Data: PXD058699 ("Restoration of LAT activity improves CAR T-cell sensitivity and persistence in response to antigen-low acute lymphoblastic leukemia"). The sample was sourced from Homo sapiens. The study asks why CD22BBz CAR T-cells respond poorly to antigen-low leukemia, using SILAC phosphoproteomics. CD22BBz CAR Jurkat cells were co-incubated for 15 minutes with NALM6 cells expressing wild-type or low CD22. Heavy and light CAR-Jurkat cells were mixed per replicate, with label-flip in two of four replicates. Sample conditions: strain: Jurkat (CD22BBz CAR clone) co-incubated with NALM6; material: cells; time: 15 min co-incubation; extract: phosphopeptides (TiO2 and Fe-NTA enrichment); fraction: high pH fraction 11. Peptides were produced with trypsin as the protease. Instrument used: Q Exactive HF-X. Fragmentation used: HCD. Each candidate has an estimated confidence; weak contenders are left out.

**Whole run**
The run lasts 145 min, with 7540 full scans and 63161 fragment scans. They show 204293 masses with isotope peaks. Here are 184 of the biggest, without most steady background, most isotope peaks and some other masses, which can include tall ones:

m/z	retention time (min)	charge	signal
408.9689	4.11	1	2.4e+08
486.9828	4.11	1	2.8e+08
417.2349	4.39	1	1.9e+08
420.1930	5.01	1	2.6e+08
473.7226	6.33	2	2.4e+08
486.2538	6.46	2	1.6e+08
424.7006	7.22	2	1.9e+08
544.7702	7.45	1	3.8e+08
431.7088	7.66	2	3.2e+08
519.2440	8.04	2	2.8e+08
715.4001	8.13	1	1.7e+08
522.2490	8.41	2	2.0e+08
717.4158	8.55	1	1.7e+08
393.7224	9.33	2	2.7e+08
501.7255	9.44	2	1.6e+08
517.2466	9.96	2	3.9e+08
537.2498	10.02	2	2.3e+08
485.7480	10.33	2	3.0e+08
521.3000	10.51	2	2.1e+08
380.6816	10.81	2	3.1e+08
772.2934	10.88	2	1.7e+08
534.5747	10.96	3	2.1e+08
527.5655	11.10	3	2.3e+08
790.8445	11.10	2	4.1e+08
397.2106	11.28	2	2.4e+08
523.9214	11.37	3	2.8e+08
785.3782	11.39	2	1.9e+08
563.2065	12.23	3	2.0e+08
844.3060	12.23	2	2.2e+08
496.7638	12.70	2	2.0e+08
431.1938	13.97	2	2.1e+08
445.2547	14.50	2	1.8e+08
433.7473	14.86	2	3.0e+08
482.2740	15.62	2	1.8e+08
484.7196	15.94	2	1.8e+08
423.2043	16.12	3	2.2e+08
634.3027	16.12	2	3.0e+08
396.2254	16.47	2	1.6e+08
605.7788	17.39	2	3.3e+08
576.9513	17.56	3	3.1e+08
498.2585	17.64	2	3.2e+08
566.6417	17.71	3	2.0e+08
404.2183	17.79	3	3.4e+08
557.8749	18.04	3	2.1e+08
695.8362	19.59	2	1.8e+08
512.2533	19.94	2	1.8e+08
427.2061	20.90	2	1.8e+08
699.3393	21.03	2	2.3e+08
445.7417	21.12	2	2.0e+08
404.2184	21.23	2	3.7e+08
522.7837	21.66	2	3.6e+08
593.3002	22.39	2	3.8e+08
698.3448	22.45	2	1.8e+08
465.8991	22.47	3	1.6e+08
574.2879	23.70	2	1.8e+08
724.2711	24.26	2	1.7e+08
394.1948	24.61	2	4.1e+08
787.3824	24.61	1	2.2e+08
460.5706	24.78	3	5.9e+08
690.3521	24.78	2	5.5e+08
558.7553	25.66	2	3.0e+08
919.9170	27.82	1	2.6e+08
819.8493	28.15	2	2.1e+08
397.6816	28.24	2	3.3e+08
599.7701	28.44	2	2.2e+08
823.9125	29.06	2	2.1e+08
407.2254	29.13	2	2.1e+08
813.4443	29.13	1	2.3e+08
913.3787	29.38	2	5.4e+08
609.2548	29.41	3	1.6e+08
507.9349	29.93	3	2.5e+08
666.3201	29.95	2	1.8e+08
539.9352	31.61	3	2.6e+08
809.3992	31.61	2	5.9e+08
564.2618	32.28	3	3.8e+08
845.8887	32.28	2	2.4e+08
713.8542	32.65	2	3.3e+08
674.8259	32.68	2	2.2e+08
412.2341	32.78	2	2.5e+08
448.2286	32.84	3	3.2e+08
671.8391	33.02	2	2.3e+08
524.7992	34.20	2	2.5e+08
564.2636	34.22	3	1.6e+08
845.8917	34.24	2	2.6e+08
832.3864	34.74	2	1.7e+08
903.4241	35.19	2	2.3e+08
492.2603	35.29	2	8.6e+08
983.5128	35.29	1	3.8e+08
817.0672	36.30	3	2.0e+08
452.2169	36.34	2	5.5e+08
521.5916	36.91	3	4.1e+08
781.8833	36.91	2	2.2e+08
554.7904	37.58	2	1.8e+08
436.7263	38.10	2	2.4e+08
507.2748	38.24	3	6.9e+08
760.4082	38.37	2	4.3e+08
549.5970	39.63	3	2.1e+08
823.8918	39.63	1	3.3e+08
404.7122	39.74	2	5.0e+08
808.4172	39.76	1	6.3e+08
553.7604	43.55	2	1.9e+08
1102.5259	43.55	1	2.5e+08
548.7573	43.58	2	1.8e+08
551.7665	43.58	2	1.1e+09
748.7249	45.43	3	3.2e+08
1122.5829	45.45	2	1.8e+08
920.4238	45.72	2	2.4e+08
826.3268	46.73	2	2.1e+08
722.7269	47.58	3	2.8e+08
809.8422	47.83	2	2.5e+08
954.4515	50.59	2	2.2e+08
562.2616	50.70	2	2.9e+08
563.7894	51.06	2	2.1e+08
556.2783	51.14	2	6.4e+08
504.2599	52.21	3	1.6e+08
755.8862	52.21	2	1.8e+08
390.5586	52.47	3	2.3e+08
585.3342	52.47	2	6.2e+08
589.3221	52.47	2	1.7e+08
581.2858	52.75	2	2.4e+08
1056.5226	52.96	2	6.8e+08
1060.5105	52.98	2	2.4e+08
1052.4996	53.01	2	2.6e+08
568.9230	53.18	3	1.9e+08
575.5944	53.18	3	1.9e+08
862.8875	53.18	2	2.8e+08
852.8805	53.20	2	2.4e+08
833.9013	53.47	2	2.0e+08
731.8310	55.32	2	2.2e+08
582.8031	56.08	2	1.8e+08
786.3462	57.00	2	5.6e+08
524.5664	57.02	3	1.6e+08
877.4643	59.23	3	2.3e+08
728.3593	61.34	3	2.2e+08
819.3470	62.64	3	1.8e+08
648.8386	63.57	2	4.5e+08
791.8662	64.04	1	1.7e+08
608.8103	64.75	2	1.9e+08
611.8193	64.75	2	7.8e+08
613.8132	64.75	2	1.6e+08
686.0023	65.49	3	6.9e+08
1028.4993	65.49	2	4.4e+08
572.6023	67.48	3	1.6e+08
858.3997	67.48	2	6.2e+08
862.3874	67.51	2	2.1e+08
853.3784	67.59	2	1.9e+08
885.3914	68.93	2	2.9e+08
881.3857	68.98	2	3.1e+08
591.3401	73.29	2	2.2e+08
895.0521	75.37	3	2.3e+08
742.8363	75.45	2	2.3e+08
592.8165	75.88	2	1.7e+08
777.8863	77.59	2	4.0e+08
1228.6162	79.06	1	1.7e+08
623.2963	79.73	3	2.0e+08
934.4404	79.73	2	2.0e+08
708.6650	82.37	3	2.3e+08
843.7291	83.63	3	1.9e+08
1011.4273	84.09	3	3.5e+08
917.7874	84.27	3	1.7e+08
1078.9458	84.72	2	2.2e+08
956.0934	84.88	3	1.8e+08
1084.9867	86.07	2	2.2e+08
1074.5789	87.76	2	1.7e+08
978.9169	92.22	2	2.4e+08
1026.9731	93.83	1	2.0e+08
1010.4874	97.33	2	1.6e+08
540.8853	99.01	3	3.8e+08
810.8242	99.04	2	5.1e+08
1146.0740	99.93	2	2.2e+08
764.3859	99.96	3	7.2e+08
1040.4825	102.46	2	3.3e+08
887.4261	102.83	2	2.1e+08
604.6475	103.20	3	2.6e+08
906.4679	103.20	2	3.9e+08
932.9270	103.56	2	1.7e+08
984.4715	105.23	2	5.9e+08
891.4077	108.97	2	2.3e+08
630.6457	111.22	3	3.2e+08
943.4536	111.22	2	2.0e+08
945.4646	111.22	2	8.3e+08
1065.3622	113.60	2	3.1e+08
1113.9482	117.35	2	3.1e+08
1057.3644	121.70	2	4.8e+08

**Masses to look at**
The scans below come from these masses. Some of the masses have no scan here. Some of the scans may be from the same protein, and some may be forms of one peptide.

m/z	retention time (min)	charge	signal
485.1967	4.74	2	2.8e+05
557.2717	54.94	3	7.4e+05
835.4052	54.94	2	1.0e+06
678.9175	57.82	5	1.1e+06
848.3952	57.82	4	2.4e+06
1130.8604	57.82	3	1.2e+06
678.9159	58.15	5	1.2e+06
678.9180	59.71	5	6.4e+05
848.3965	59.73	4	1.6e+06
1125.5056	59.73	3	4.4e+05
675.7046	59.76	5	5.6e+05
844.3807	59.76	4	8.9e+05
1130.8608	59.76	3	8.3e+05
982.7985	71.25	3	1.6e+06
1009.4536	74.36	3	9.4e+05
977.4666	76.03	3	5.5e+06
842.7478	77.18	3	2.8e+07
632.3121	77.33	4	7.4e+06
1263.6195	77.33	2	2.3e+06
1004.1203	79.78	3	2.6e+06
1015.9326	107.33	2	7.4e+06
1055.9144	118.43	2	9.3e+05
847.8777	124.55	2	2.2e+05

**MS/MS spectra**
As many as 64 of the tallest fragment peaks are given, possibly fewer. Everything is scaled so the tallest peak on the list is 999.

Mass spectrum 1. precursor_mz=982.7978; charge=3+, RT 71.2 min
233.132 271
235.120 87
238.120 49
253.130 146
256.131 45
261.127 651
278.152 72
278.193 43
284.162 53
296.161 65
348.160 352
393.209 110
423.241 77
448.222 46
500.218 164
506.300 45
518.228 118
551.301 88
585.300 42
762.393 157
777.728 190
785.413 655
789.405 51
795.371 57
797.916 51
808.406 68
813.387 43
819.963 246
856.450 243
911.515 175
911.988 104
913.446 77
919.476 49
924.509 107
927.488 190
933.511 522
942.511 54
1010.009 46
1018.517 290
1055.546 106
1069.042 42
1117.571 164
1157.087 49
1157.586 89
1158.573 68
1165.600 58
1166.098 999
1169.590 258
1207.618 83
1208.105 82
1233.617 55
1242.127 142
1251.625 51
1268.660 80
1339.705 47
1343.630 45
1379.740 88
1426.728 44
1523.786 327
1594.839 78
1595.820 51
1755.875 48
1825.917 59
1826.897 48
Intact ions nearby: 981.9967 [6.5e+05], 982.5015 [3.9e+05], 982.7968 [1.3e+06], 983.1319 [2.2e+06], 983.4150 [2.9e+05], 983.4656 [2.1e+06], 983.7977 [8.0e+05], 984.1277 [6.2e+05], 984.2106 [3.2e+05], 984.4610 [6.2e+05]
Peak labels: 423.241 = y3, 551.301 = y4, 785.413 = y6, 393.209 = y6^2, 856.450 = y7, 927.488 = y8, 1055.546 = y9, 1169.590 = y10, 585.300 = y10^2, 1268.660 = y11, 1339.705 = y12, 1426.728 = y13, 1523.786 = y14, 762.393 = y14^2, 797.916 = y15^2, 913.446 = y17^2, 1018.517 = y19^2, 1069.042 = y20^2, 1117.571 = y21^2, 1166.098 = y22^2, 1343.630 = y25^2, 261.127 = b2, 348.160 = b3, 1251.625 = y11-17, 789.405 = y15-17^2, 1010.009 = y19-17^2, 1157.087 = y22-18^2, 1157.586 = y22-17^2, 1207.618 = y23-98^2, 284.162 = b3-64, 518.228 = b5-98, 813.387 = b8-98, 233.132 = a2, 235.120 = internal PH, 238.120 = internal APS-18, 256.131 = internal APS, 278.152 = internal PPT-18, 296.161 = internal PPT, 506.300 = internal PPTPI
Likeliest peptide: M(+15.99)LSST(+79.97)PPTPIAC(+57.02)APSAVNQAAPHQQNR(+6.02)
Match confidence: 0.80
Other possibilities: M(+15.99)LSS(+79.97)TPPTPIAC(+57.02)APSAVNQAAPHQQNR(+6.02) (0.10); M(+15.99)LS(+79.97)STPPTPIAC(+57.02)APSAVNQAAPHQQNR(+6.02) (0.05)
From: Nuclear receptor corepressor 1 (NCOR1, O75376)

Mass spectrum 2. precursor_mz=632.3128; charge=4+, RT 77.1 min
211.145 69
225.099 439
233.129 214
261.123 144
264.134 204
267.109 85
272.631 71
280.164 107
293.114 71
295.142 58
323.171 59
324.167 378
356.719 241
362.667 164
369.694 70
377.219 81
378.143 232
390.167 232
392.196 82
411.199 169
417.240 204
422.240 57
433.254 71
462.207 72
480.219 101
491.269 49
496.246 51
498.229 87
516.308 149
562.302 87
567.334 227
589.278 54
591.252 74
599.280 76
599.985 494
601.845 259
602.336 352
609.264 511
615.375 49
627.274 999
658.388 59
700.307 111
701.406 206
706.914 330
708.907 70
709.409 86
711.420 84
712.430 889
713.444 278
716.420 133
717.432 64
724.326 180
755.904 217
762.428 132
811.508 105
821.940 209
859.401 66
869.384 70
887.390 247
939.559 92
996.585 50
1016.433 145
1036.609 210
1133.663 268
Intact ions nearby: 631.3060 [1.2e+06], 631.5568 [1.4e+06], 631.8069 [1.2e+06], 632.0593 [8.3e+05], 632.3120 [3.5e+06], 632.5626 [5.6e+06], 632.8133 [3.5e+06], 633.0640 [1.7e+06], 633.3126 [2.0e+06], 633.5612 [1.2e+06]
Peak labels: 417.240 = y3, 516.308 = y4, 615.375 = y5, 712.430 = y6, 356.719 = y6^2, 939.559 = y8, 1036.609 = y9, 1133.663 = y10, 567.334 = y10^2, 755.904 = y13^2, 225.099 = b2, 324.167 = b3, 411.199 = b4, 498.229 = b5, 627.274 = b6, 724.326 = b7, 362.667 = b7^2, 887.390 = b8, 1016.433 = b9, 601.845 = y11-98^2, 658.388 = y12-98^2, 706.914 = y13-98^2, 480.219 = b5-18, 609.264 = b6-18, 869.384 = b8-18, 599.280 = a6, 859.401 = a8, 211.145 = internal PI, 233.129 = internal PY-28, 261.123 = internal PY, 267.109 = internal HE, 293.114 = internal YE, 323.171 = internal PPQ, 378.143 = internal PIS(+79.97), 390.167 = internal EPY, 422.240 = internal PPQV, 433.254 = internal PVVH, 562.302 = internal PVVHE, 700.307 = internal PIS(+79.97)PPQ
Likeliest peptide: SHVSSEPYEPIS(+79.97)PPQVPVVHEK(+4.03)
Match confidence: 0.99
From: Nuclear receptor corepressor 1 (NCOR1, O75376)

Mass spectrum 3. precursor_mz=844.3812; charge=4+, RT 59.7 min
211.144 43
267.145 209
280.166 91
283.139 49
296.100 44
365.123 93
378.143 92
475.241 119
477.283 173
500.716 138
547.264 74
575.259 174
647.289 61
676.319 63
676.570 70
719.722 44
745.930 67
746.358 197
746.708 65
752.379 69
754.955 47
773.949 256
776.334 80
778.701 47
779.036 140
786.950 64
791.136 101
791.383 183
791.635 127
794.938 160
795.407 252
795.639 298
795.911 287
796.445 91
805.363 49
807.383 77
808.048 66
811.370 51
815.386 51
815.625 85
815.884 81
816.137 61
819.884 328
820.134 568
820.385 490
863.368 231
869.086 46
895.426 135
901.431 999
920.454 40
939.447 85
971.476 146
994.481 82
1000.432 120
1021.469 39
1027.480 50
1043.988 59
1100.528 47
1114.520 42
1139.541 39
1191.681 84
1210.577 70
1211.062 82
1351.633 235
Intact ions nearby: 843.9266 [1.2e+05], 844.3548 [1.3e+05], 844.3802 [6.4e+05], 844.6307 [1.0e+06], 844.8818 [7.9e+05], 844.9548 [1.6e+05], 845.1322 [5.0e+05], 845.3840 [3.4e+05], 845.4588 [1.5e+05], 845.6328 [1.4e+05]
Peak labels: 475.241 = y3, 647.289 = y5, 776.334 = y6, 863.368 = y7, 1000.432 = y8, 500.716 = y8^2, 1043.988 = y19^2, 1100.528 = y20^2, 1210.577 = y22^2, 807.383 = y22^3, 869.086 = y24^3, 1351.633 = y25^2, 901.431 = y25^3, 971.476 = y27^3, 296.100 = b2, 365.123 = b3-98, 575.259 = b5-98, 819.884 = precursor-98^4, 283.139 = internal PGQ, 378.143 = internal S(+79.97)PI, 820.134 = precursor-98^4 M+1, 820.385 = precursor-98^4 M+2
Likeliest peptide: S(+79.97)KS(+79.97)PIPGQGYLGTERPSSVSSVHSEGDYHR
Match confidence: 0.90
From: Nuclear receptor corepressor 1 (NCOR1, O75376)

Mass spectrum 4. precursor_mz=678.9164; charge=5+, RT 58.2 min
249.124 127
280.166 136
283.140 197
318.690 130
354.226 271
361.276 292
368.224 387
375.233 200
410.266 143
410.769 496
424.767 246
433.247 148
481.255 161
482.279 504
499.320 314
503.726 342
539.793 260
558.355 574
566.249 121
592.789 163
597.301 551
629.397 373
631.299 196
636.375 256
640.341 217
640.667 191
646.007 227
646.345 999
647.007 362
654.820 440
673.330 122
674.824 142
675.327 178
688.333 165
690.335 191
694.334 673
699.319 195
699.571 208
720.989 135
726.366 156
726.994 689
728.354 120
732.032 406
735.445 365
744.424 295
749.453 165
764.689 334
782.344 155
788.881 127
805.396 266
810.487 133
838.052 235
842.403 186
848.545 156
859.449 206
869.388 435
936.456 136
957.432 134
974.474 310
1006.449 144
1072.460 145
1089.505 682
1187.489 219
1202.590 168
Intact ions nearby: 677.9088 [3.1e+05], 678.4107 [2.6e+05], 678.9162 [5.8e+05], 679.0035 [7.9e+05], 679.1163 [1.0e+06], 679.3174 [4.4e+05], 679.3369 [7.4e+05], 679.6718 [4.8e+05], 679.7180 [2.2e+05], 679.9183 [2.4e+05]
Peak labels: 481.255 = y3, 782.344 = y6, 869.388 = y7, 1006.449 = y8, 503.726 = y8^2, 631.299 = y16^3, 726.994 = y19^3, 764.689 = y20^3, 838.052 = y22^3, 597.301 = b5, 936.456 = b9, 499.320 = b5-98, 675.327 = precursor-18^5, 283.140 = internal PGQ
Likeliest peptide: SK(+4.03)S(+79.97)PIPGQGYLGTER(+6.02)PSSVS(+79.97)SVHSEGDYHR(+6.02)
Match confidence: 0.35
Other possibilities: SK(+4.03)S(+79.97)PIPGQGYLGTER(+6.02)PSSVSS(+79.97)VHSEGDYHR(+6.02) (0.20); SK(+4.03)S(+79.97)PIPGQGYLGTER(+6.02)PSS(+79.97)VSSVHSEGDYHR(+6.02) (0.10); SK(+4.03)S(+79.97)PIPGQGYLGTER(+6.02)PS(+79.97)SVSSVHSEGDYHR(+6.02) (0.10)
From: Nuclear receptor corepressor 1 (NCOR1, O75376), if the peptide is right

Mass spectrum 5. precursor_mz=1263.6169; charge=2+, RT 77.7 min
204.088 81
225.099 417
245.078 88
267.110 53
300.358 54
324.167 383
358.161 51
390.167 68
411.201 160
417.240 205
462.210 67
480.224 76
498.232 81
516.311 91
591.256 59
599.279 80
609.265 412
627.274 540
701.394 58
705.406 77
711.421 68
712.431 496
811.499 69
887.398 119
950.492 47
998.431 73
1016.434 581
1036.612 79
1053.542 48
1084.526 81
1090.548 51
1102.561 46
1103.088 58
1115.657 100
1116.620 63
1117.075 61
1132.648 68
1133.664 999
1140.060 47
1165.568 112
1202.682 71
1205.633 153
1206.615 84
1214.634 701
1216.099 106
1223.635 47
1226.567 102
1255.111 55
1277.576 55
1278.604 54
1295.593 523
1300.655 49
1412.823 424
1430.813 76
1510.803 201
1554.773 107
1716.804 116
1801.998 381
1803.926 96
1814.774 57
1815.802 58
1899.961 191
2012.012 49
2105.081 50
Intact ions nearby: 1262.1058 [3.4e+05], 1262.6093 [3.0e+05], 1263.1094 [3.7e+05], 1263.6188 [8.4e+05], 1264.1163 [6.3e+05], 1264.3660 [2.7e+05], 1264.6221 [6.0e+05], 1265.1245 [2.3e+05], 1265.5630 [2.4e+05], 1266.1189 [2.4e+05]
Same neutral mass as scan 2, in a different charge state. Shared peaks include scan 2's b6, b8, b9, y3, y4, y6, y9 and y10.
Peak labels: 417.240 = y3, 516.311 = y4, 712.431 = y6, 811.499 = y7, 1036.612 = y9, 1133.664 = y10, 1300.655 = y11, 1510.803 = y13, 1899.961 = y16, 950.492 = y16^2, 225.099 = b2, 324.167 = b3, 411.201 = b4, 498.232 = b5, 627.274 = b6, 887.398 = b8, 1016.434 = b9, 1226.567 = b11, 1115.657 = y10-18, 1202.682 = y11-98, 1412.823 = y13-98, 1801.998 = y16-98, 2105.081 = y19-98, 480.224 = b5-18, 609.265 = b6-18, 998.431 = b9-18, 1295.593 = b12-98, 2012.012 = b19-98, 599.279 = a6, 1214.634 = precursor-98^2, 1255.111 = precursor-17^2, 267.110 = internal HE, 390.167 = internal EPY
Likeliest peptide: SHVSSEPYEPIS(+79.97)PPQVPVVHEK(+4.03)
Match confidence: 0.99
From: Nuclear receptor corepressor 1 (NCOR1, O75376)

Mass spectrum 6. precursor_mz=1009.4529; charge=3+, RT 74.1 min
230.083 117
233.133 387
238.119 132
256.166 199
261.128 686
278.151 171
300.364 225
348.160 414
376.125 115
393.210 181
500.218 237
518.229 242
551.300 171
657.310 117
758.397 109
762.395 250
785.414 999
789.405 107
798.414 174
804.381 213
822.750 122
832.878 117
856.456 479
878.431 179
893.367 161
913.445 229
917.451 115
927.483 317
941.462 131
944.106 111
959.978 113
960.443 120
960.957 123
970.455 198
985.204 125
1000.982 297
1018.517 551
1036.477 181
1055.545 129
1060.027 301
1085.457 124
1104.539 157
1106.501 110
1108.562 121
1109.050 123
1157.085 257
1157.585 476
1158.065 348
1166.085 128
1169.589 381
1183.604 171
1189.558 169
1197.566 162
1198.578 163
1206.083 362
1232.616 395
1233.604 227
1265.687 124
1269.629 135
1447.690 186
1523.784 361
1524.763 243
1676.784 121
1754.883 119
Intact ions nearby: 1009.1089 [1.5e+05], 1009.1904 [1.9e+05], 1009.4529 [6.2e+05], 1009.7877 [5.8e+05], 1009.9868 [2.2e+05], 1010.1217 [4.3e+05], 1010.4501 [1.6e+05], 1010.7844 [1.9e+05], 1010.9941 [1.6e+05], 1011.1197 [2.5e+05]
Peak labels: 551.300 = y4, 785.414 = y6, 393.210 = y6^2, 856.456 = y7, 927.483 = y8, 1055.545 = y9, 1169.589 = y10, 1523.784 = y14, 762.395 = y14^2, 913.445 = y17^2, 1018.517 = y19^2, 1206.083 = y22^2, 960.443 = y26^3, 261.128 = b2, 348.160 = b3, 789.405 = y15-17^2, 1060.027 = y20-98^2, 1108.562 = y21-98^2, 1157.085 = y22-98^2, 1197.566 = y22-17^2, 518.229 = b5-98, 233.133 = a2, 376.125 = internal T(+79.97)PP, 1157.585 = y22-98^2 M+1
Likeliest peptide: M(+15.99)LSST(+79.97)PPT(+79.97)PIAC(+57.02)APSAVNQAAPHQQNR(+6.02)
Match confidence: 0.65
Other possibilities: M(+15.99)LSS(+79.97)TPPT(+79.97)PIAC(+57.02)APSAVNQAAPHQQNR(+6.02) (0.20); M(+15.99)LS(+79.97)STPPT(+79.97)PIAC(+57.02)APSAVNQAAPHQQNR(+6.02) (0.10)
From: Nuclear receptor corepressor 1 (NCOR1, O75376)

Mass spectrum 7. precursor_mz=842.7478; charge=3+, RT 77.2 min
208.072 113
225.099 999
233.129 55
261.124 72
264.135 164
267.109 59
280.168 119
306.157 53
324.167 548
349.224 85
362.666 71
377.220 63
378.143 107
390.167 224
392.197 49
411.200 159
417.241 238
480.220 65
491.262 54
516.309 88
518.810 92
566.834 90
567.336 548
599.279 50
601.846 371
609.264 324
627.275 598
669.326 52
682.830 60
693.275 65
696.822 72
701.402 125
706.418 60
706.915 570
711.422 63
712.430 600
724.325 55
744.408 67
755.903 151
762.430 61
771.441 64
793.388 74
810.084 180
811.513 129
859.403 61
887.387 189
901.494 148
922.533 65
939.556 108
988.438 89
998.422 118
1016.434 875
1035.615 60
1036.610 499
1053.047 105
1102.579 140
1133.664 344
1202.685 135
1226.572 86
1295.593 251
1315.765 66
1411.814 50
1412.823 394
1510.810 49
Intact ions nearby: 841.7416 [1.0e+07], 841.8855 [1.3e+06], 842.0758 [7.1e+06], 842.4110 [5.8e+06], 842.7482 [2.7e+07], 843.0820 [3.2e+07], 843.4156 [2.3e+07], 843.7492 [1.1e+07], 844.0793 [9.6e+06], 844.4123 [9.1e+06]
Same neutral mass as scan 2, at another charge and at about the same time. Recurring here: that scan's y3, y4, y6, y8, y9, y10, y10^2 and y13^2.
Peak labels: 417.241 = y3, 516.309 = y4, 712.430 = y6, 939.556 = y8, 1036.610 = y9, 518.810 = y9^2, 1133.664 = y10, 567.336 = y10^2, 1510.810 = y13, 755.903 = y13^2, 225.099 = b2, 324.167 = b3, 411.200 = b4, 627.275 = b6, 724.325 = b7, 362.666 = b7^2, 887.387 = b8, 1016.434 = b9, 1226.572 = b11, 922.533 = y8-17, 1202.685 = y11-98, 601.846 = y11-98^2, 1315.765 = y12-98, 1412.823 = y13-98, 706.915 = y13-98^2, 771.441 = y14-98^2, 901.494 = y16-98^2, 1053.047 = y19-98^2, 1102.579 = y20-98^2, 306.157 = b3-18, 480.220 = b5-18, 609.264 = b6-18, 998.422 = b9-18, 1295.593 = b12-98, 696.822 = b13-98^2, 599.279 = a6, 988.438 = a9, 810.084 = precursor-98^3, 233.129 = internal PY-28, 261.124 = internal PY, 267.109 = internal HE, 378.143 = internal PIS(+79.97), 390.167 = internal EPY
Likeliest peptide: SHVSSEPYEPIS(+79.97)PPQVPVVHEK(+4.03)
Match confidence: 0.99
From: Nuclear receptor corepressor 1 (NCOR1, O75376)

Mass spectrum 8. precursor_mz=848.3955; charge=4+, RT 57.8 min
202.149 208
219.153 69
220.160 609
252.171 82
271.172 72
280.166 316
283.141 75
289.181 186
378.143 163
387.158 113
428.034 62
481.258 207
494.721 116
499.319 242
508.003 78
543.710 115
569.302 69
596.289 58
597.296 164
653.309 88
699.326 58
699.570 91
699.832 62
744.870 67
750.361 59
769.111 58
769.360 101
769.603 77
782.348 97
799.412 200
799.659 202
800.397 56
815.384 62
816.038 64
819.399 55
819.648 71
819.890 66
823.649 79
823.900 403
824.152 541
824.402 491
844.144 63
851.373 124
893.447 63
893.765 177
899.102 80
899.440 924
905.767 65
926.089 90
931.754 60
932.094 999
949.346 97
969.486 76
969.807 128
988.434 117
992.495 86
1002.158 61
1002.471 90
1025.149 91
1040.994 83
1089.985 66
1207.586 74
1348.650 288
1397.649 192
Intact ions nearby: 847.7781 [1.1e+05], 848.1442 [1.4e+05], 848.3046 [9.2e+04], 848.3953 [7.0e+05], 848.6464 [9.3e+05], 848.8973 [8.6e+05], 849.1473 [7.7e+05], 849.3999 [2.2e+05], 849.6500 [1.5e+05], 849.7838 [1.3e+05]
Peak labels: 481.258 = y3, 596.289 = y4, 653.309 = y5, 782.348 = y6, 949.346 = y7, 543.710 = y8^2, 1089.985 = y19^2, 1397.649 = y25^2, 932.094 = y25^3, 220.160 = b2, 387.158 = b3, 597.296 = b5, 750.361 = b14^2, 851.373 = y7-98, 988.434 = y8-98, 494.721 = y8-98^2, 1040.994 = y19-98^2, 1207.586 = y22-98^2, 1348.650 = y25-98^2, 202.149 = b2-18, 289.181 = b3-98, 499.319 = b5-98, 569.302 = a5, 823.900 = precursor-98^4, 844.144 = precursor-17^4, 283.141 = internal PGQ, 378.143 = internal S(+79.97)PI, 824.152 = precursor-98^4 M+1, 824.402 = precursor-98^4 M+2
Likeliest peptide: SK(+4.03)S(+79.97)PIPGQGYLGTER(+6.02)PSSVSSVHS(+79.97)EGDYHR(+6.02)
Match confidence: 0.80
Other possibilities: S(+79.97)K(+4.03)SPIPGQGYLGTER(+6.02)PSSVSSVHS(+79.97)EGDYHR(+6.02) (0.10)
From: Nuclear receptor corepressor 1 (NCOR1, O75376)

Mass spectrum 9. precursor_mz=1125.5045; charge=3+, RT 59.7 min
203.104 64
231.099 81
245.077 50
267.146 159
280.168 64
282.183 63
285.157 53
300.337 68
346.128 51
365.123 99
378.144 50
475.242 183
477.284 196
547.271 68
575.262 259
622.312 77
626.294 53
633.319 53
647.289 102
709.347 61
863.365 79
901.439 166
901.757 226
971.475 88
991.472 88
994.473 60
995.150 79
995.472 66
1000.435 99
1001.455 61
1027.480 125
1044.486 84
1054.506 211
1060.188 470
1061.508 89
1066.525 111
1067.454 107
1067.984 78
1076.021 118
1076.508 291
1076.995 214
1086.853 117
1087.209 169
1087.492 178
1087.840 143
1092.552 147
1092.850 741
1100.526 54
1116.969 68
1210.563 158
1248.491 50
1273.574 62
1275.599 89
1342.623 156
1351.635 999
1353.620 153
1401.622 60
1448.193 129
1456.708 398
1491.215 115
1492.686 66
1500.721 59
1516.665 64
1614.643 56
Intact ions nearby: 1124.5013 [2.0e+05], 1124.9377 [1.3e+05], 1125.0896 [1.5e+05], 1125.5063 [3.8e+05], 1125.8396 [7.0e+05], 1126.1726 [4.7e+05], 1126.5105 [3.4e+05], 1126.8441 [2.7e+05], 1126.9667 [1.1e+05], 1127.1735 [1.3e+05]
Same neutral mass as scan 3, at another charge and at about the same time. Recurring here: scan 3's y3, y5, y7, y8, y20^2, y22^2, y25^2 and y27^3.
Peak labels: 475.242 = y3, 647.289 = y5, 863.365 = y7, 1000.435 = y8, 1273.574 = y11, 1100.526 = y20^2, 1210.563 = y22^2, 1351.635 = y25^2, 1456.708 = y27^2, 971.475 = y27^3, 1342.623 = y25-18^2, 1448.193 = y27-17^2, 1491.215 = y28-98^2, 365.123 = b3-98, 575.262 = b5-98, 1092.850 = precursor-98^3, 203.104 = internal TE-28, 231.099 = internal TE, 378.144 = internal S(+79.97)PI
Likeliest peptide: S(+79.97)KS(+79.97)PIPGQGYLGTERPSSVSSVHSEGDYHR
Match confidence: 0.90
From: Nuclear receptor corepressor 1 (NCOR1, O75376)

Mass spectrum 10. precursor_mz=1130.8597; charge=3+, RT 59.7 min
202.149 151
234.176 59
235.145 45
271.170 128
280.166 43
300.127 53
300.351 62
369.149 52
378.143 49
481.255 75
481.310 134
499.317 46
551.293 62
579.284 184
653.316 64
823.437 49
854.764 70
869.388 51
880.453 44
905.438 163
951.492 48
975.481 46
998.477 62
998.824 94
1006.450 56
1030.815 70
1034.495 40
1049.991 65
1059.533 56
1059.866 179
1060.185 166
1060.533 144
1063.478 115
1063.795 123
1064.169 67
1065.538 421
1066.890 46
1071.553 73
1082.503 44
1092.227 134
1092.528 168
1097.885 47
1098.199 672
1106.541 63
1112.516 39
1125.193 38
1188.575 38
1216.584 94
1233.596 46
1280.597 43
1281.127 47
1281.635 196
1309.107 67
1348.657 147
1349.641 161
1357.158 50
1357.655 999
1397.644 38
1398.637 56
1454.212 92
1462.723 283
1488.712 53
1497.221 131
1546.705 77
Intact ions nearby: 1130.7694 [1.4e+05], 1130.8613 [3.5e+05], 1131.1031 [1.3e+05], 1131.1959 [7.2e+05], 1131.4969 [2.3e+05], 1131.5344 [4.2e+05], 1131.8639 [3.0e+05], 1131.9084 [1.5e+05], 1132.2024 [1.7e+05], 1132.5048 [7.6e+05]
Peak labels: 481.255 = y3, 653.316 = y5, 869.388 = y7, 1006.450 = y8, 1049.991 = y19^2, 1106.541 = y20^2, 1216.584 = y22^2, 1280.597 = y23^2, 1309.107 = y24^2, 1357.655 = y25^2, 1462.723 = y27^2, 975.481 = y27^3, 300.127 = b2, 1348.657 = y25-18^2, 1454.212 = y27-17^2, 1497.221 = y28-98^2, 202.149 = b2-98, 369.149 = b3-98, 579.284 = b5-98, 1098.199 = precursor-98^3, 1125.193 = precursor-17^3, 378.143 = internal S(+79.97)PI
Likeliest peptide: S(+79.97)K(+4.03)S(+79.97)PIPGQGYLGTER(+6.02)PSSVSSVHSEGDYHR(+6.02)
Match confidence: 0.90
From: Nuclear receptor corepressor 1 (NCOR1, O75376)

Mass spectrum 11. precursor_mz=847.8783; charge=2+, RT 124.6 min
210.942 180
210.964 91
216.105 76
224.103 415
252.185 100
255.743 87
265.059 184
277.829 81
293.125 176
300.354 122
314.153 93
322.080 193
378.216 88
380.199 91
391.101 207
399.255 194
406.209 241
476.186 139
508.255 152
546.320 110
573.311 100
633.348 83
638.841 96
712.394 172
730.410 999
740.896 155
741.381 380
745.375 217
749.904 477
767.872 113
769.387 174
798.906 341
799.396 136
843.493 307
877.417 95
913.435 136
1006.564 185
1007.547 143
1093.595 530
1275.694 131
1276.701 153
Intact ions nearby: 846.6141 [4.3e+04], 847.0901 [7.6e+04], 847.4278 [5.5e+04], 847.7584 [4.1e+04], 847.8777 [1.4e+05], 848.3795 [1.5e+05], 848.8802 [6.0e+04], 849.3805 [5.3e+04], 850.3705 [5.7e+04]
Peak labels: 252.185 = y2, 399.255 = y3, 546.320 = y4, 633.348 = y5, 730.410 = y6, 843.493 = y7, 1006.564 = y8, 1093.595 = y9, 265.059 = b2, 322.080 = b3, 712.394 = y6-18, 1275.694 = y11-98, 224.103 = b3-98, 391.101 = b4-98, 1276.701 = y11-98 M+1
Likeliest peptide: S(+79.97)PGS(+79.97)ISYLPSFFTK(+4.03)
Match confidence: 0.99
From: Nuclear receptor corepressor 1 (NCOR1, O75376)

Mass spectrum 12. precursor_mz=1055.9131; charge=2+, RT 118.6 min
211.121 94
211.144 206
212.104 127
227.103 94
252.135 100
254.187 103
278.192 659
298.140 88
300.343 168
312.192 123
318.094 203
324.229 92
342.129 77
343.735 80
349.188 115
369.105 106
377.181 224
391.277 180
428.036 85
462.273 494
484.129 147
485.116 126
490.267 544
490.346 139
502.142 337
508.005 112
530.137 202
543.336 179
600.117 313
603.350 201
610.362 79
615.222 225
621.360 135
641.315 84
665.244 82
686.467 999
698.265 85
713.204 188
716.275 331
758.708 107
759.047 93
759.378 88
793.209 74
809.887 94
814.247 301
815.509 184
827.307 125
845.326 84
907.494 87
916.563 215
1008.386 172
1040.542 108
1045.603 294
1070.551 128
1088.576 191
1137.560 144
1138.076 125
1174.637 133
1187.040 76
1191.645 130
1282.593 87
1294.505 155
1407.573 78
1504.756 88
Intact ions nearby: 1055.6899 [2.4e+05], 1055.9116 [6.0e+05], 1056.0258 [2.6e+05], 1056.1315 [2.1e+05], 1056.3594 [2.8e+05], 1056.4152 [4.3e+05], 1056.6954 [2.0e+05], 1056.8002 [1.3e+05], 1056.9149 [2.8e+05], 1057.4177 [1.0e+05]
Peak labels: 227.103 = b2, 298.140 = b3, 621.360 = b6, 907.494 = b9, 1070.551 = b10, 318.094 = y3-98, 600.117 = y5-98, 713.204 = y6-98, 814.247 = y7-98, 377.181 = b4-18, 490.267 = b5-18, 603.350 = b6-18, 324.229 = internal PLL
Likeliest peptide: EPAPLLSAQYETLS(+79.97)DS(+79.97)DD
Match confidence: 0.90
Other possibilities: EPAPLLSAQYET(+79.97)LSDS(+79.97)DD (0.05)
From: Nuclear receptor corepressor 1 (NCOR1, O75376)

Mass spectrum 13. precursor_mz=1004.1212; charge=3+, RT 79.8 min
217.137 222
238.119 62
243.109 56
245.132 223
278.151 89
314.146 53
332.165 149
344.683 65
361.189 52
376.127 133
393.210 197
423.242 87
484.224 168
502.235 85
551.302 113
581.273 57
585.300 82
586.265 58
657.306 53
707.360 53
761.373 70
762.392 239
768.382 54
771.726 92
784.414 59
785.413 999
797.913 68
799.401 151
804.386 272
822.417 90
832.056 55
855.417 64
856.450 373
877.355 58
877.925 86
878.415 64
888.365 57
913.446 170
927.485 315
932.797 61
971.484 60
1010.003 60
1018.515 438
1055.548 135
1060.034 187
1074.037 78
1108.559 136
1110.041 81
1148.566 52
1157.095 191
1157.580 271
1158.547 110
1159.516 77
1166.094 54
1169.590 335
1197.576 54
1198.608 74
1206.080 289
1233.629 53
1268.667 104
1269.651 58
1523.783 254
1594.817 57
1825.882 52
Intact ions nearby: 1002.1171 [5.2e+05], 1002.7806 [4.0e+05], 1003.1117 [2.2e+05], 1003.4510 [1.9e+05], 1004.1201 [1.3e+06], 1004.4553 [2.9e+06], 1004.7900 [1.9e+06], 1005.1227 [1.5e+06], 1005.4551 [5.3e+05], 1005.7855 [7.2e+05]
Peak labels: 423.242 = y3, 551.302 = y4, 344.683 = y5^2, 785.413 = y6, 393.210 = y6^2, 856.450 = y7, 927.485 = y8, 1055.548 = y9, 1169.590 = y10, 585.300 = y10^2, 1268.667 = y11, 1523.783 = y14, 762.392 = y14^2, 1594.817 = y15, 797.913 = y15^2, 877.925 = y16^2, 1825.882 = y17, 913.446 = y17^2, 1018.515 = y19^2, 1206.080 = y22^2, 245.132 = b2, 332.165 = b3, 768.382 = y6-17, 1010.003 = y19-17^2, 1060.034 = y20-98^2, 1108.559 = y21-98^2, 1157.095 = y22-98^2, 502.235 = b5-98, 877.355 = b8-98, 217.137 = a2, 243.109 = internal NQ, 314.146 = internal NQA, 376.127 = internal T(+79.97)PP, 586.265 = internal PPT(+79.97)PI, 657.306 = internal PPT(+79.97)PIA
Likeliest peptide: MLSST(+79.97)PPT(+79.97)PIAC(+57.02)APSAVNQAAPHQQNR(+6.02)
Match confidence: 0.65
Other possibilities: MLSS(+79.97)TPPT(+79.97)PIAC(+57.02)APSAVNQAAPHQQNR(+6.02) (0.25); MLS(+79.97)STPPT(+79.97)PIAC(+57.02)APSAVNQAAPHQQNR(+6.02) (0.05)
From: Nuclear receptor corepressor 1 (NCOR1, O75376)

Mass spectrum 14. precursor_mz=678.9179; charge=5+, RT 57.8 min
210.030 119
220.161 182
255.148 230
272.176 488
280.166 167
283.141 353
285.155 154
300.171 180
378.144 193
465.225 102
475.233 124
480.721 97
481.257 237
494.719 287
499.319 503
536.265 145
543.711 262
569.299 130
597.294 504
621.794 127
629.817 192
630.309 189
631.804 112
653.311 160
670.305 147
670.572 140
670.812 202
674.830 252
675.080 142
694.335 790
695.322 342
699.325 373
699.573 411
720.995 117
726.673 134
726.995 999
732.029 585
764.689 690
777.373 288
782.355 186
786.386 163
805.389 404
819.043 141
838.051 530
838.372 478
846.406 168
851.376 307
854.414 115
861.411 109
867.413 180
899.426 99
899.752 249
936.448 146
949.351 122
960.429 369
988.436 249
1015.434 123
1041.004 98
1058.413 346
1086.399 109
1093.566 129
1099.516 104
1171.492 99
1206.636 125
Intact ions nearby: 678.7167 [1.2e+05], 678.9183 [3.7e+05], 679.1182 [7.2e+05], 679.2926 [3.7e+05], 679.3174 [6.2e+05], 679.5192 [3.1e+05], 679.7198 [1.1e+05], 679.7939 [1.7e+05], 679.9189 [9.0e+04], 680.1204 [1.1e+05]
Peak labels: 481.257 = y3, 653.311 = y5, 782.355 = y6, 949.351 = y7, 1086.399 = y8, 543.711 = y8^2, 726.995 = y19^3, 764.689 = y20^3, 819.043 = y21^3, 838.051 = y22^3, 899.752 = y24^3, 220.161 = b2, 597.294 = b5, 936.448 = b9, 1099.516 = b10, 851.376 = y7-98, 988.436 = y8-98, 494.719 = y8-98^2, 1041.004 = y19-98^2, 499.319 = b5-98, 861.411 = b8-18, 569.299 = a5, 283.141 = internal PGQ, 378.144 = internal S(+79.97)PI
Likeliest peptide: SK(+4.03)S(+79.97)PIPGQGYLGTER(+6.02)PSSVSSVHS(+79.97)EGDYHR(+6.02)
Match confidence: 0.85
From: Nuclear receptor corepressor 1 (NCOR1, O75376)

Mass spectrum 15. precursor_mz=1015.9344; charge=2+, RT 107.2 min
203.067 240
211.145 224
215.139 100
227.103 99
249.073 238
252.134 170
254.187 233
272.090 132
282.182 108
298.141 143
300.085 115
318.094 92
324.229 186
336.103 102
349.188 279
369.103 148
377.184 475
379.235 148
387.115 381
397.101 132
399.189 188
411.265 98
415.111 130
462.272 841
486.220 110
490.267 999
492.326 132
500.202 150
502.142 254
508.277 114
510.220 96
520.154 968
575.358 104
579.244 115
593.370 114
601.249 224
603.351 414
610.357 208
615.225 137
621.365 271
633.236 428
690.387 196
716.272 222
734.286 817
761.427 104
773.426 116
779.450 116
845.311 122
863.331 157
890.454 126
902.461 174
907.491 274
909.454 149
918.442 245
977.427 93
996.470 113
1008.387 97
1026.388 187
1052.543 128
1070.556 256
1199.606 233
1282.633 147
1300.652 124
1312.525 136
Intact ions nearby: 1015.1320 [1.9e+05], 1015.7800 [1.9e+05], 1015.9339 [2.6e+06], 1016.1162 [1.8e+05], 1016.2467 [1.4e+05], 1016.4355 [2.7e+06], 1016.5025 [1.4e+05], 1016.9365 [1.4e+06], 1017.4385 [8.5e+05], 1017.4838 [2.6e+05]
Compared with scan 12, this peptide measures about 79.96 Da lighter. Shared peaks include scan 12's b2, b3, b6, b9 and b10.
Peak labels: 249.073 = y2, 336.103 = y3, 227.103 = b2, 298.141 = b3, 508.277 = b5, 621.365 = b6, 907.491 = b9, 1070.556 = b10, 1199.606 = b11, 1300.652 = b12, 318.094 = y3-18, 520.154 = y5-98, 633.236 = y6-98, 734.286 = y7-98, 863.331 = y8-98, 1026.388 = y9-98, 1312.525 = y12-98, 377.184 = b4-18, 490.267 = b5-18, 603.351 = b6-18, 690.387 = b7-18, 761.427 = b8-18, 890.454 = b9-17, 1052.543 = b10-18, 1282.633 = b12-18, 593.370 = a6, 203.067 = internal DS, 211.145 = internal PL, 215.139 = internal TL, 282.182 = internal APL, 324.229 = internal PLL, 379.235 = internal PAPL, 411.265 = internal PLLS, 610.357 = internal PLLSAQ
Likeliest peptide: EPAPLLSAQYETLS(+79.97)DSDD
Match confidence: 0.95
From: Nuclear receptor corepressor 1 (NCOR1, O75376)

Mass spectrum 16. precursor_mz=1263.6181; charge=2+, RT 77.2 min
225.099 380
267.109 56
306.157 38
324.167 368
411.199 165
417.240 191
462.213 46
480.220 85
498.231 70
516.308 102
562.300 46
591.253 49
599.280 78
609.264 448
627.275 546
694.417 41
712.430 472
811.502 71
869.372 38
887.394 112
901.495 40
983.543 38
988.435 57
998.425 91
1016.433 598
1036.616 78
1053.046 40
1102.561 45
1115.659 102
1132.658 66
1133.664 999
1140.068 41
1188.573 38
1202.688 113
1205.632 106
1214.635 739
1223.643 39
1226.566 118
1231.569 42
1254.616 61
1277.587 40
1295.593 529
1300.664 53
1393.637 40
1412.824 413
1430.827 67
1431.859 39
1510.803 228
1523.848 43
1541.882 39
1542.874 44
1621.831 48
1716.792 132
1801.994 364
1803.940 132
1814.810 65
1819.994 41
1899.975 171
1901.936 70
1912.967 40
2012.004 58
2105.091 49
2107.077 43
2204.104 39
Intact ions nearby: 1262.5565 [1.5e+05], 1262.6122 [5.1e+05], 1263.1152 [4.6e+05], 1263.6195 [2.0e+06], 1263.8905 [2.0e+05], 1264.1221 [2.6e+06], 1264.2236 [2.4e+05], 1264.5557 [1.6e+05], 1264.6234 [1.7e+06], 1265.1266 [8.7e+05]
Same neutral mass as scan 7, in a different charge state and at about the same time. Shared peaks include scan 7's b9, b11, y3, y4, y6, y9, y10 and y13.
Peak labels: 417.240 = y3, 516.308 = y4, 712.430 = y6, 811.502 = y7, 1036.616 = y9, 1133.664 = y10, 1300.664 = y11, 1510.803 = y13, 1899.975 = y16, 225.099 = b2, 324.167 = b3, 411.199 = b4, 498.231 = b5, 627.275 = b6, 887.394 = b8, 1016.433 = b9, 1226.566 = b11, 1814.810 = b16, 694.417 = y6-18, 1115.659 = y10-18, 1202.688 = y11-98, 1412.824 = y13-98, 1621.831 = y14-18, 1801.994 = y16-98, 901.495 = y16-98^2, 2105.091 = y19-98, 1053.046 = y19-98^2, 306.157 = b3-18, 480.220 = b5-18, 609.264 = b6-18, 998.425 = b9-18, 1295.593 = b12-98, 2012.004 = b19-98, 599.280 = a6, 988.435 = a9, 1214.635 = precursor-98^2, 1254.616 = precursor-18^2, 267.109 = internal HE, 562.300 = internal PVVHE
Likeliest peptide: SHVSSEPYEPIS(+79.97)PPQVPVVHEK(+4.03)
Match confidence: 0.99
From: Nuclear receptor corepressor 1 (NCOR1, O75376)

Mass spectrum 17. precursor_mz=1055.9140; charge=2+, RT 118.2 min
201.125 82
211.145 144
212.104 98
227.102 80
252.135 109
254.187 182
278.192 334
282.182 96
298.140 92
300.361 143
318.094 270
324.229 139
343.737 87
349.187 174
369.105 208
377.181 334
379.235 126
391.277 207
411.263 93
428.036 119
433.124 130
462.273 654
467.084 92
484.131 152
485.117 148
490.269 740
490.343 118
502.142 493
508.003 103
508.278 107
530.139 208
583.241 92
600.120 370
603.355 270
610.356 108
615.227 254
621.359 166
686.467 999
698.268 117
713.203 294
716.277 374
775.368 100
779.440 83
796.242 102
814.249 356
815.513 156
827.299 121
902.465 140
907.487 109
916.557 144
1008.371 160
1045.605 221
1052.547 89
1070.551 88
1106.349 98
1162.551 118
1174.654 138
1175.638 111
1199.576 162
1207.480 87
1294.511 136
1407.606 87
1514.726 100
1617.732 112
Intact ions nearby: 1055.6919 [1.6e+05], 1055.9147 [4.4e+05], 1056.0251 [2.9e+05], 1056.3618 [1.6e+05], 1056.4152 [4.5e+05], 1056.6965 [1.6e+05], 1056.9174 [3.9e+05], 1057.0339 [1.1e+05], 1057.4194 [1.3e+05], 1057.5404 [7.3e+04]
Same precursor as scan 12 and at about the same time. Recurring here: scan 12's b2, b3, b6, b9 and b10.
Peak labels: 227.102 = b2, 298.140 = b3, 508.278 = b5, 621.359 = b6, 907.487 = b9, 1070.551 = b10, 318.094 = y3-98, 433.124 = y4-98, 600.120 = y5-98, 713.203 = y6-98, 814.249 = y7-98, 1106.349 = y9-98, 377.181 = b4-18, 490.269 = b5-18, 603.355 = b6-18, 1052.547 = b10-18, 282.182 = internal APL, 324.229 = internal PLL, 379.235 = internal PAPL, 411.263 = internal PLLS, 610.356 = internal PLLSAQ
Likeliest peptide: EPAPLLSAQYETLS(+79.97)DS(+79.97)DD
Match confidence: 0.90
Other possibilities: EPAPLLSAQYET(+79.97)LSDS(+79.97)DD (0.05)
From: Nuclear receptor corepressor 1 (NCOR1, O75376)

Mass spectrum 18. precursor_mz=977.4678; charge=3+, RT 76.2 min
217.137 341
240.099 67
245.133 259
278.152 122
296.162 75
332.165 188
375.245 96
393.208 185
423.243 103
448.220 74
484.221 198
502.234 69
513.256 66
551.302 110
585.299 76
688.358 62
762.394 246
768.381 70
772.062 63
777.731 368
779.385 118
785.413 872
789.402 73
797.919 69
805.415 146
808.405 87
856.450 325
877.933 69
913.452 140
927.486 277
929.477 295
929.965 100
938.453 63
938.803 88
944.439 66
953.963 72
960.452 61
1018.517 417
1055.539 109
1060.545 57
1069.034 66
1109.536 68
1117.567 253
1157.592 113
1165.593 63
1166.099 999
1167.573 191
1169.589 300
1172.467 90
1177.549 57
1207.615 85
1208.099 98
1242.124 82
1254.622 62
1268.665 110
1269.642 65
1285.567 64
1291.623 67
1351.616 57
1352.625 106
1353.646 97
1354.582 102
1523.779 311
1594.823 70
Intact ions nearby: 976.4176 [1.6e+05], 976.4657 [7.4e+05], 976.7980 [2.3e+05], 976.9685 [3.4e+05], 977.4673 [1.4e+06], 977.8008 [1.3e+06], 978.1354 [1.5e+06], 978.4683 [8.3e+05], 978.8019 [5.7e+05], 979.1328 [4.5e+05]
Peak labels: 423.243 = y3, 551.302 = y4, 688.358 = y5, 785.413 = y6, 393.208 = y6^2, 856.450 = y7, 927.486 = y8, 1055.539 = y9, 1169.589 = y10, 585.299 = y10^2, 1268.665 = y11, 1523.779 = y14, 762.394 = y14^2, 1594.823 = y15, 797.919 = y15^2, 877.933 = y16^2, 913.452 = y17^2, 1018.517 = y19^2, 1069.034 = y20^2, 1117.567 = y21^2, 1166.099 = y22^2, 245.133 = b2, 332.165 = b3, 278.152 = y2-17, 768.381 = y6-17, 789.402 = y15-17^2, 1157.592 = y22-17^2, 1207.615 = y23-98^2, 502.234 = b5-98, 217.137 = a2, 296.162 = internal PPT
Likeliest peptide: MLSST(+79.97)PPTPIAC(+57.02)APSAVNQAAPHQQNR(+6.02)
Match confidence: 0.85
Other possibilities: MLSS(+79.97)TPPTPIAC(+57.02)APSAVNQAAPHQQNR(+6.02) (0.10)
From: Nuclear receptor corepressor 1 (NCOR1, O75376)

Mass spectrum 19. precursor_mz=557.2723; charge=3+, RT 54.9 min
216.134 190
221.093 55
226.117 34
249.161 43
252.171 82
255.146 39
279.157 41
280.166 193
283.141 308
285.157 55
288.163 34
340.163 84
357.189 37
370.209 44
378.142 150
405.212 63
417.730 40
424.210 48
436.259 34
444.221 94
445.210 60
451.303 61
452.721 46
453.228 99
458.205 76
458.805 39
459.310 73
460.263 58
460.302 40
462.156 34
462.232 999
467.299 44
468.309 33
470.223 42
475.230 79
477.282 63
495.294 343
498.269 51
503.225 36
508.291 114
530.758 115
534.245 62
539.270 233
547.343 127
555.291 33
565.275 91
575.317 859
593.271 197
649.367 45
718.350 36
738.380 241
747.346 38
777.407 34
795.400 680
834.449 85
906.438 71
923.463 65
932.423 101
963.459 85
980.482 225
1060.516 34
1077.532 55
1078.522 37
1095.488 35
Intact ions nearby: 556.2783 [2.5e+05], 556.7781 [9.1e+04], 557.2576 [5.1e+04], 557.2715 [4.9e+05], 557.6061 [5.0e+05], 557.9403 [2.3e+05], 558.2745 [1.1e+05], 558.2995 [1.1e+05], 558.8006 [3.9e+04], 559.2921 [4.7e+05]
Peak labels: 405.212 = y3, 462.232 = y4, 575.317 = y5, 288.163 = y5^2, 738.380 = y6, 795.400 = y7, 923.463 = y8, 980.482 = y9, 1077.532 = y10, 539.270 = y10^2, 216.134 = b2, 593.271 = b5, 747.346 = b7, 932.423 = b9, 1095.488 = b10, 444.221 = y4-18, 445.210 = y4-17, 279.157 = y5-18^2, 906.438 = y8-17, 453.228 = y8-18^2, 963.459 = y9-17, 1060.516 = y10-17, 530.758 = y10-17^2, 285.157 = b3-98, 495.294 = b5-98, 649.367 = b7-98, 834.449 = b9-98, 417.730 = b9-98^2, 458.205 = b9-17^2, 565.275 = a5, 221.093 = internal GY, 283.141 = internal PGQ, 340.163 = internal PGQG, 378.142 = internal S(+79.97)PI, 503.225 = internal PGQGY
Likeliest peptide: SKS(+79.97)PIPGQGYLGTER
Match confidence: 0.98
From: Nuclear receptor corepressor 1 (NCOR1, O75376)

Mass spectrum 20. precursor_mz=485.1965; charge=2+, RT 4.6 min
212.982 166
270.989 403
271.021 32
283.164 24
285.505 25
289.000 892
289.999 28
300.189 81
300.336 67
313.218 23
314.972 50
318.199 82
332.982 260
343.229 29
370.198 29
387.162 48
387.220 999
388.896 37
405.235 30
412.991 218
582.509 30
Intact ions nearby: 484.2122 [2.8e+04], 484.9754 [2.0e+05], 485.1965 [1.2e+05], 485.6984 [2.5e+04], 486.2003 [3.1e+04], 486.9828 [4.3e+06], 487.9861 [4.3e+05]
Peak labels: nothing assigned
Likeliest peptide: no peptide assigned

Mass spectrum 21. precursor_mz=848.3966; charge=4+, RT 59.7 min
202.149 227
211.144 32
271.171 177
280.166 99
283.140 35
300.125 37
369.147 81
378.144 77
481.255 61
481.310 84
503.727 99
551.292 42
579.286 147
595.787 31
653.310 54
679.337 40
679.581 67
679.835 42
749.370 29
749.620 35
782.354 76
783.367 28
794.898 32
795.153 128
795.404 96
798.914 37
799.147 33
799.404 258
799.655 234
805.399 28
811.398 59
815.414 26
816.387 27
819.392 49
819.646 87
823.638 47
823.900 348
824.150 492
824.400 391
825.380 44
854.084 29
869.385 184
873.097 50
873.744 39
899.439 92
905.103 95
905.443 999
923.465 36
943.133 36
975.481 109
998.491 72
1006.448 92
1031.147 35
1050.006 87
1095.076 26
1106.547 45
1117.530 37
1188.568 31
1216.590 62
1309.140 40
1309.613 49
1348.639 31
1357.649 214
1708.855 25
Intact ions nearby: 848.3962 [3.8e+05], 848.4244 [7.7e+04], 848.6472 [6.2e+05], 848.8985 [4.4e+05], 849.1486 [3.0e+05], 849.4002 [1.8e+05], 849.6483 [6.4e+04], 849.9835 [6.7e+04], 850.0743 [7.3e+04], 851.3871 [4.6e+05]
The same neutral mass as scan 10, in a different charge state and at about the same time. The peaks in common include scan 10's y5, y7, y8, y19^2, y20^2, y22^2, y25^2 and y27^3.
Peak labels: 481.255 = y3, 653.310 = y5, 782.354 = y6, 869.385 = y7, 1006.448 = y8, 503.727 = y8^2, 825.380 = y15^2, 1050.006 = y19^2, 1106.547 = y20^2, 1216.590 = y22^2, 811.398 = y22^3, 854.084 = y23^3, 1309.140 = y24^2, 873.097 = y24^3, 1357.649 = y25^2, 905.443 = y25^3, 943.133 = y26^3, 975.481 = y27^3, 1031.147 = y28^3, 300.125 = b2, 816.387 = y15-18^2, 1348.639 = y25-18^2, 202.149 = b2-98, 369.147 = b3-98, 579.286 = b5-98, 823.900 = precursor-98^4, 211.144 = internal PI, 283.140 = internal PGQ, 378.144 = internal S(+79.97)PI, 824.150 = precursor-98^4 M+1, 824.400 = precursor-98^4 M+2
Likeliest peptide: S(+79.97)K(+4.03)S(+79.97)PIPGQGYLGTER(+6.02)PSSVSSVHSEGDYHR(+6.02)
Match confidence: 0.99
From: Nuclear receptor corepressor 1 (NCOR1, O75376)

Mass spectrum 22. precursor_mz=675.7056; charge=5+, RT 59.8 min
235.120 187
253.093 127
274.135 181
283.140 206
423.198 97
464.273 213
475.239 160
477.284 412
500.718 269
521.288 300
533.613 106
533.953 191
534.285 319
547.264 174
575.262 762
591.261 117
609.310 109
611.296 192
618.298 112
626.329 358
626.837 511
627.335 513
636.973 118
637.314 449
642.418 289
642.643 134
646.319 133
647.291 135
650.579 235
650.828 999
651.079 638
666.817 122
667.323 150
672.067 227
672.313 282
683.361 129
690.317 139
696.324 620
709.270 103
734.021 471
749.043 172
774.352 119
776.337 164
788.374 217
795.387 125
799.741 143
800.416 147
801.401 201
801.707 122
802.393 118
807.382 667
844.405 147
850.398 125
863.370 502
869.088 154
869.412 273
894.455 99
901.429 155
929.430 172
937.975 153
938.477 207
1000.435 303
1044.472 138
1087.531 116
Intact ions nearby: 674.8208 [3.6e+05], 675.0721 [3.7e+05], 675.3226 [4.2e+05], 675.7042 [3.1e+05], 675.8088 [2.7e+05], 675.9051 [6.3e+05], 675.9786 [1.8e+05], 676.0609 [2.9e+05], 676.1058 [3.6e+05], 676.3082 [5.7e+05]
Same neutral mass as scan 9, at another charge and at about the same time. Recurring here: that scan's y3, y5, y7 and y8.
Peak labels: 475.239 = y3, 647.291 = y5, 776.337 = y6, 863.370 = y7, 1000.435 = y8, 500.718 = y8^2, 696.324 = y19^3, 734.021 = y20^3, 788.374 = y21^3, 807.382 = y22^3, 869.088 = y24^3, 901.429 = y25^3, 575.262 = b5-98, 672.313 = b6-98, 283.140 = internal PGQ
Likeliest peptide: S(+79.97)KS(+79.97)PIPGQGYLGTERPSSVSSVHSEGDYHR
Match confidence: 0.65
Other possibilities: SKS(+79.97)PIPGQGYLGTERPSSVS(+79.97)SVHSEGDYHR (0.05)
From: Nuclear receptor corepressor 1 (NCOR1, O75376), if the peptide is right

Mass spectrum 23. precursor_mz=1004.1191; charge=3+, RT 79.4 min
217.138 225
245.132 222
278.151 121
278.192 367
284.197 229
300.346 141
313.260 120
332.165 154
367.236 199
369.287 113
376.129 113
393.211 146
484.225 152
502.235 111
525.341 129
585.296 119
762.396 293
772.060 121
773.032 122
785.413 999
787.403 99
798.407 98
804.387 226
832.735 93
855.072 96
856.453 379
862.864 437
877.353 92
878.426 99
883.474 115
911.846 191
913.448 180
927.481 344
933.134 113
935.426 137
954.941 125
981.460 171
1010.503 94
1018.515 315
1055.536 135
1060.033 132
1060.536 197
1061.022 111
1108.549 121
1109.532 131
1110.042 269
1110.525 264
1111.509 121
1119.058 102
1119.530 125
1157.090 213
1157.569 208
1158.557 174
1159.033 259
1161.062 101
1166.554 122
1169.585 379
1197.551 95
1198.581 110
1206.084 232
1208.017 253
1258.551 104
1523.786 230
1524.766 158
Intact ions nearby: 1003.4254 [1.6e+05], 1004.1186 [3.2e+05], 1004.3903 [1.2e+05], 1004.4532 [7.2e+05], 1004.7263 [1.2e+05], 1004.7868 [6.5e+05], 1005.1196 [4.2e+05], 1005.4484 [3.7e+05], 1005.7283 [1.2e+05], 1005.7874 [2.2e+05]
Relative to scan 18, the neutral mass is about 79.95 Da heavier. Shared peaks include scan 18's y8, y9, y10, y10^2, y14, y14^2, y17^2 and y19^2. Shifted by that mass, divided by the ion's charge: scan 18's y22^2 to 1206.084.
Peak labels: 785.413 = y6, 393.211 = y6^2, 856.453 = y7, 927.481 = y8, 1055.536 = y9, 1169.585 = y10, 585.296 = y10^2, 1523.786 = y14, 762.396 = y14^2, 913.448 = y17^2, 1018.515 = y19^2, 1206.084 = y22^2, 245.132 = b2, 332.165 = b3, 1060.033 = y20-98^2, 1108.549 = y21-98^2, 1157.090 = y22-98^2, 1197.551 = y22-17^2, 502.235 = b5-98, 877.353 = b8-98, 217.138 = a2, 376.129 = internal T(+79.97)PP, 1060.536 = y20-98^2 M+1
Likeliest peptide: MLSST(+79.97)PPT(+79.97)PIAC(+57.02)APSAVNQAAPHQQNR(+6.02)
Match confidence: 0.60
Other possibilities: MLSS(+79.97)TPPT(+79.97)PIAC(+57.02)APSAVNQAAPHQQNR(+6.02) (0.30); MLS(+79.97)STPPT(+79.97)PIAC(+57.02)APSAVNQAAPHQQNR(+6.02) (0.10)
From: Nuclear receptor corepressor 1 (NCOR1, O75376)

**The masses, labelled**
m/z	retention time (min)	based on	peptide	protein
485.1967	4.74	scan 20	unknown	-
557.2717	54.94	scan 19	SKS(+79.97)PIPGQGYLGTER	NCOR1
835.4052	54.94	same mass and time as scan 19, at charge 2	SKS(+79.97)PIPGQGYLGTER	NCOR1
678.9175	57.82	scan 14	SK(+4.03)S(+79.97)PIPGQGYLGTER(+6.02)PSSVSSVHS(+79.97)EGDYHR(+6.02)	NCOR1
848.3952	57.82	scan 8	SK(+4.03)S(+79.97)PIPGQGYLGTER(+6.02)PSSVSSVHS(+79.97)EGDYHR(+6.02) (site uncertain)	NCOR1
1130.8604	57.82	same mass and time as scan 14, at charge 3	SK(+4.03)S(+79.97)PIPGQGYLGTER(+6.02)PSSVSSVHS(+79.97)EGDYHR(+6.02)	NCOR1
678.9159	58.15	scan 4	SK(+4.03)S(+79.97)PIPGQGYLGTER(+6.02)PSSVS(+79.97)SVHSEGDYHR(+6.02) (only a guess)	NCOR1, if the peptide is right
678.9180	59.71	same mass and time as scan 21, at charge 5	S(+79.97)K(+4.03)S(+79.97)PIPGQGYLGTER(+6.02)PSSVSSVHSEGDYHR(+6.02)	NCOR1
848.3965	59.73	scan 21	S(+79.97)K(+4.03)S(+79.97)PIPGQGYLGTER(+6.02)PSSVSSVHSEGDYHR(+6.02)	NCOR1
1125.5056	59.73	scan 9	S(+79.97)KS(+79.97)PIPGQGYLGTERPSSVSSVHSEGDYHR	NCOR1
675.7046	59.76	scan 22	S(+79.97)KS(+79.97)PIPGQGYLGTERPSSVSSVHSEGDYHR (uncertain)	NCOR1, if the peptide is right
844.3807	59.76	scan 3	S(+79.97)KS(+79.97)PIPGQGYLGTERPSSVSSVHSEGDYHR	NCOR1
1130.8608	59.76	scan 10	S(+79.97)K(+4.03)S(+79.97)PIPGQGYLGTER(+6.02)PSSVSSVHSEGDYHR(+6.02)	NCOR1
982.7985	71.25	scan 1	M(+15.99)LSST(+79.97)PPTPIAC(+57.02)APSAVNQAAPHQQNR(+6.02) (site uncertain)	NCOR1
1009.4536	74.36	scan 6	M(+15.99)LSST(+79.97)PPT(+79.97)PIAC(+57.02)APSAVNQAAPHQQNR(+6.02) (site uncertain)	NCOR1
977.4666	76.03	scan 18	MLSST(+79.97)PPTPIAC(+57.02)APSAVNQAAPHQQNR(+6.02) (site uncertain)	NCOR1
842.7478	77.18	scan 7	SHVSSEPYEPIS(+79.97)PPQVPVVHEK(+4.03)	NCOR1
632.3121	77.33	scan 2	SHVSSEPYEPIS(+79.97)PPQVPVVHEK(+4.03)	NCOR1
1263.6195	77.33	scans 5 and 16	SHVSSEPYEPIS(+79.97)PPQVPVVHEK(+4.03)	NCOR1
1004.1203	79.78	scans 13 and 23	MLSST(+79.97)PPT(+79.97)PIAC(+57.02)APSAVNQAAPHQQNR(+6.02) (site uncertain)	NCOR1
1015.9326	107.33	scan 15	EPAPLLSAQYETLS(+79.97)DSDD	NCOR1
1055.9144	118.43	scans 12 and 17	EPAPLLSAQYETLS(+79.97)DS(+79.97)DD (site uncertain)	NCOR1
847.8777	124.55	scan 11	S(+79.97)PGS(+79.97)ISYLPSFFTK(+4.03)	NCOR1

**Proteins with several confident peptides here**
- Scans 1, 2, 3, 5, 6, 7, 8, 9, 10, 11, 12, 13, 14, 15, 16, 17, 18, 19, 21 and 23: 6 peptides of Nuclear receptor corepressor 1 (NCOR1, O75376). These scans cover residues 2140-2161, 2184-2197, 2335-2364, 2392-2418 and 2423-2440 of its 2440 residues. Scans 4 and 22 may belong here too.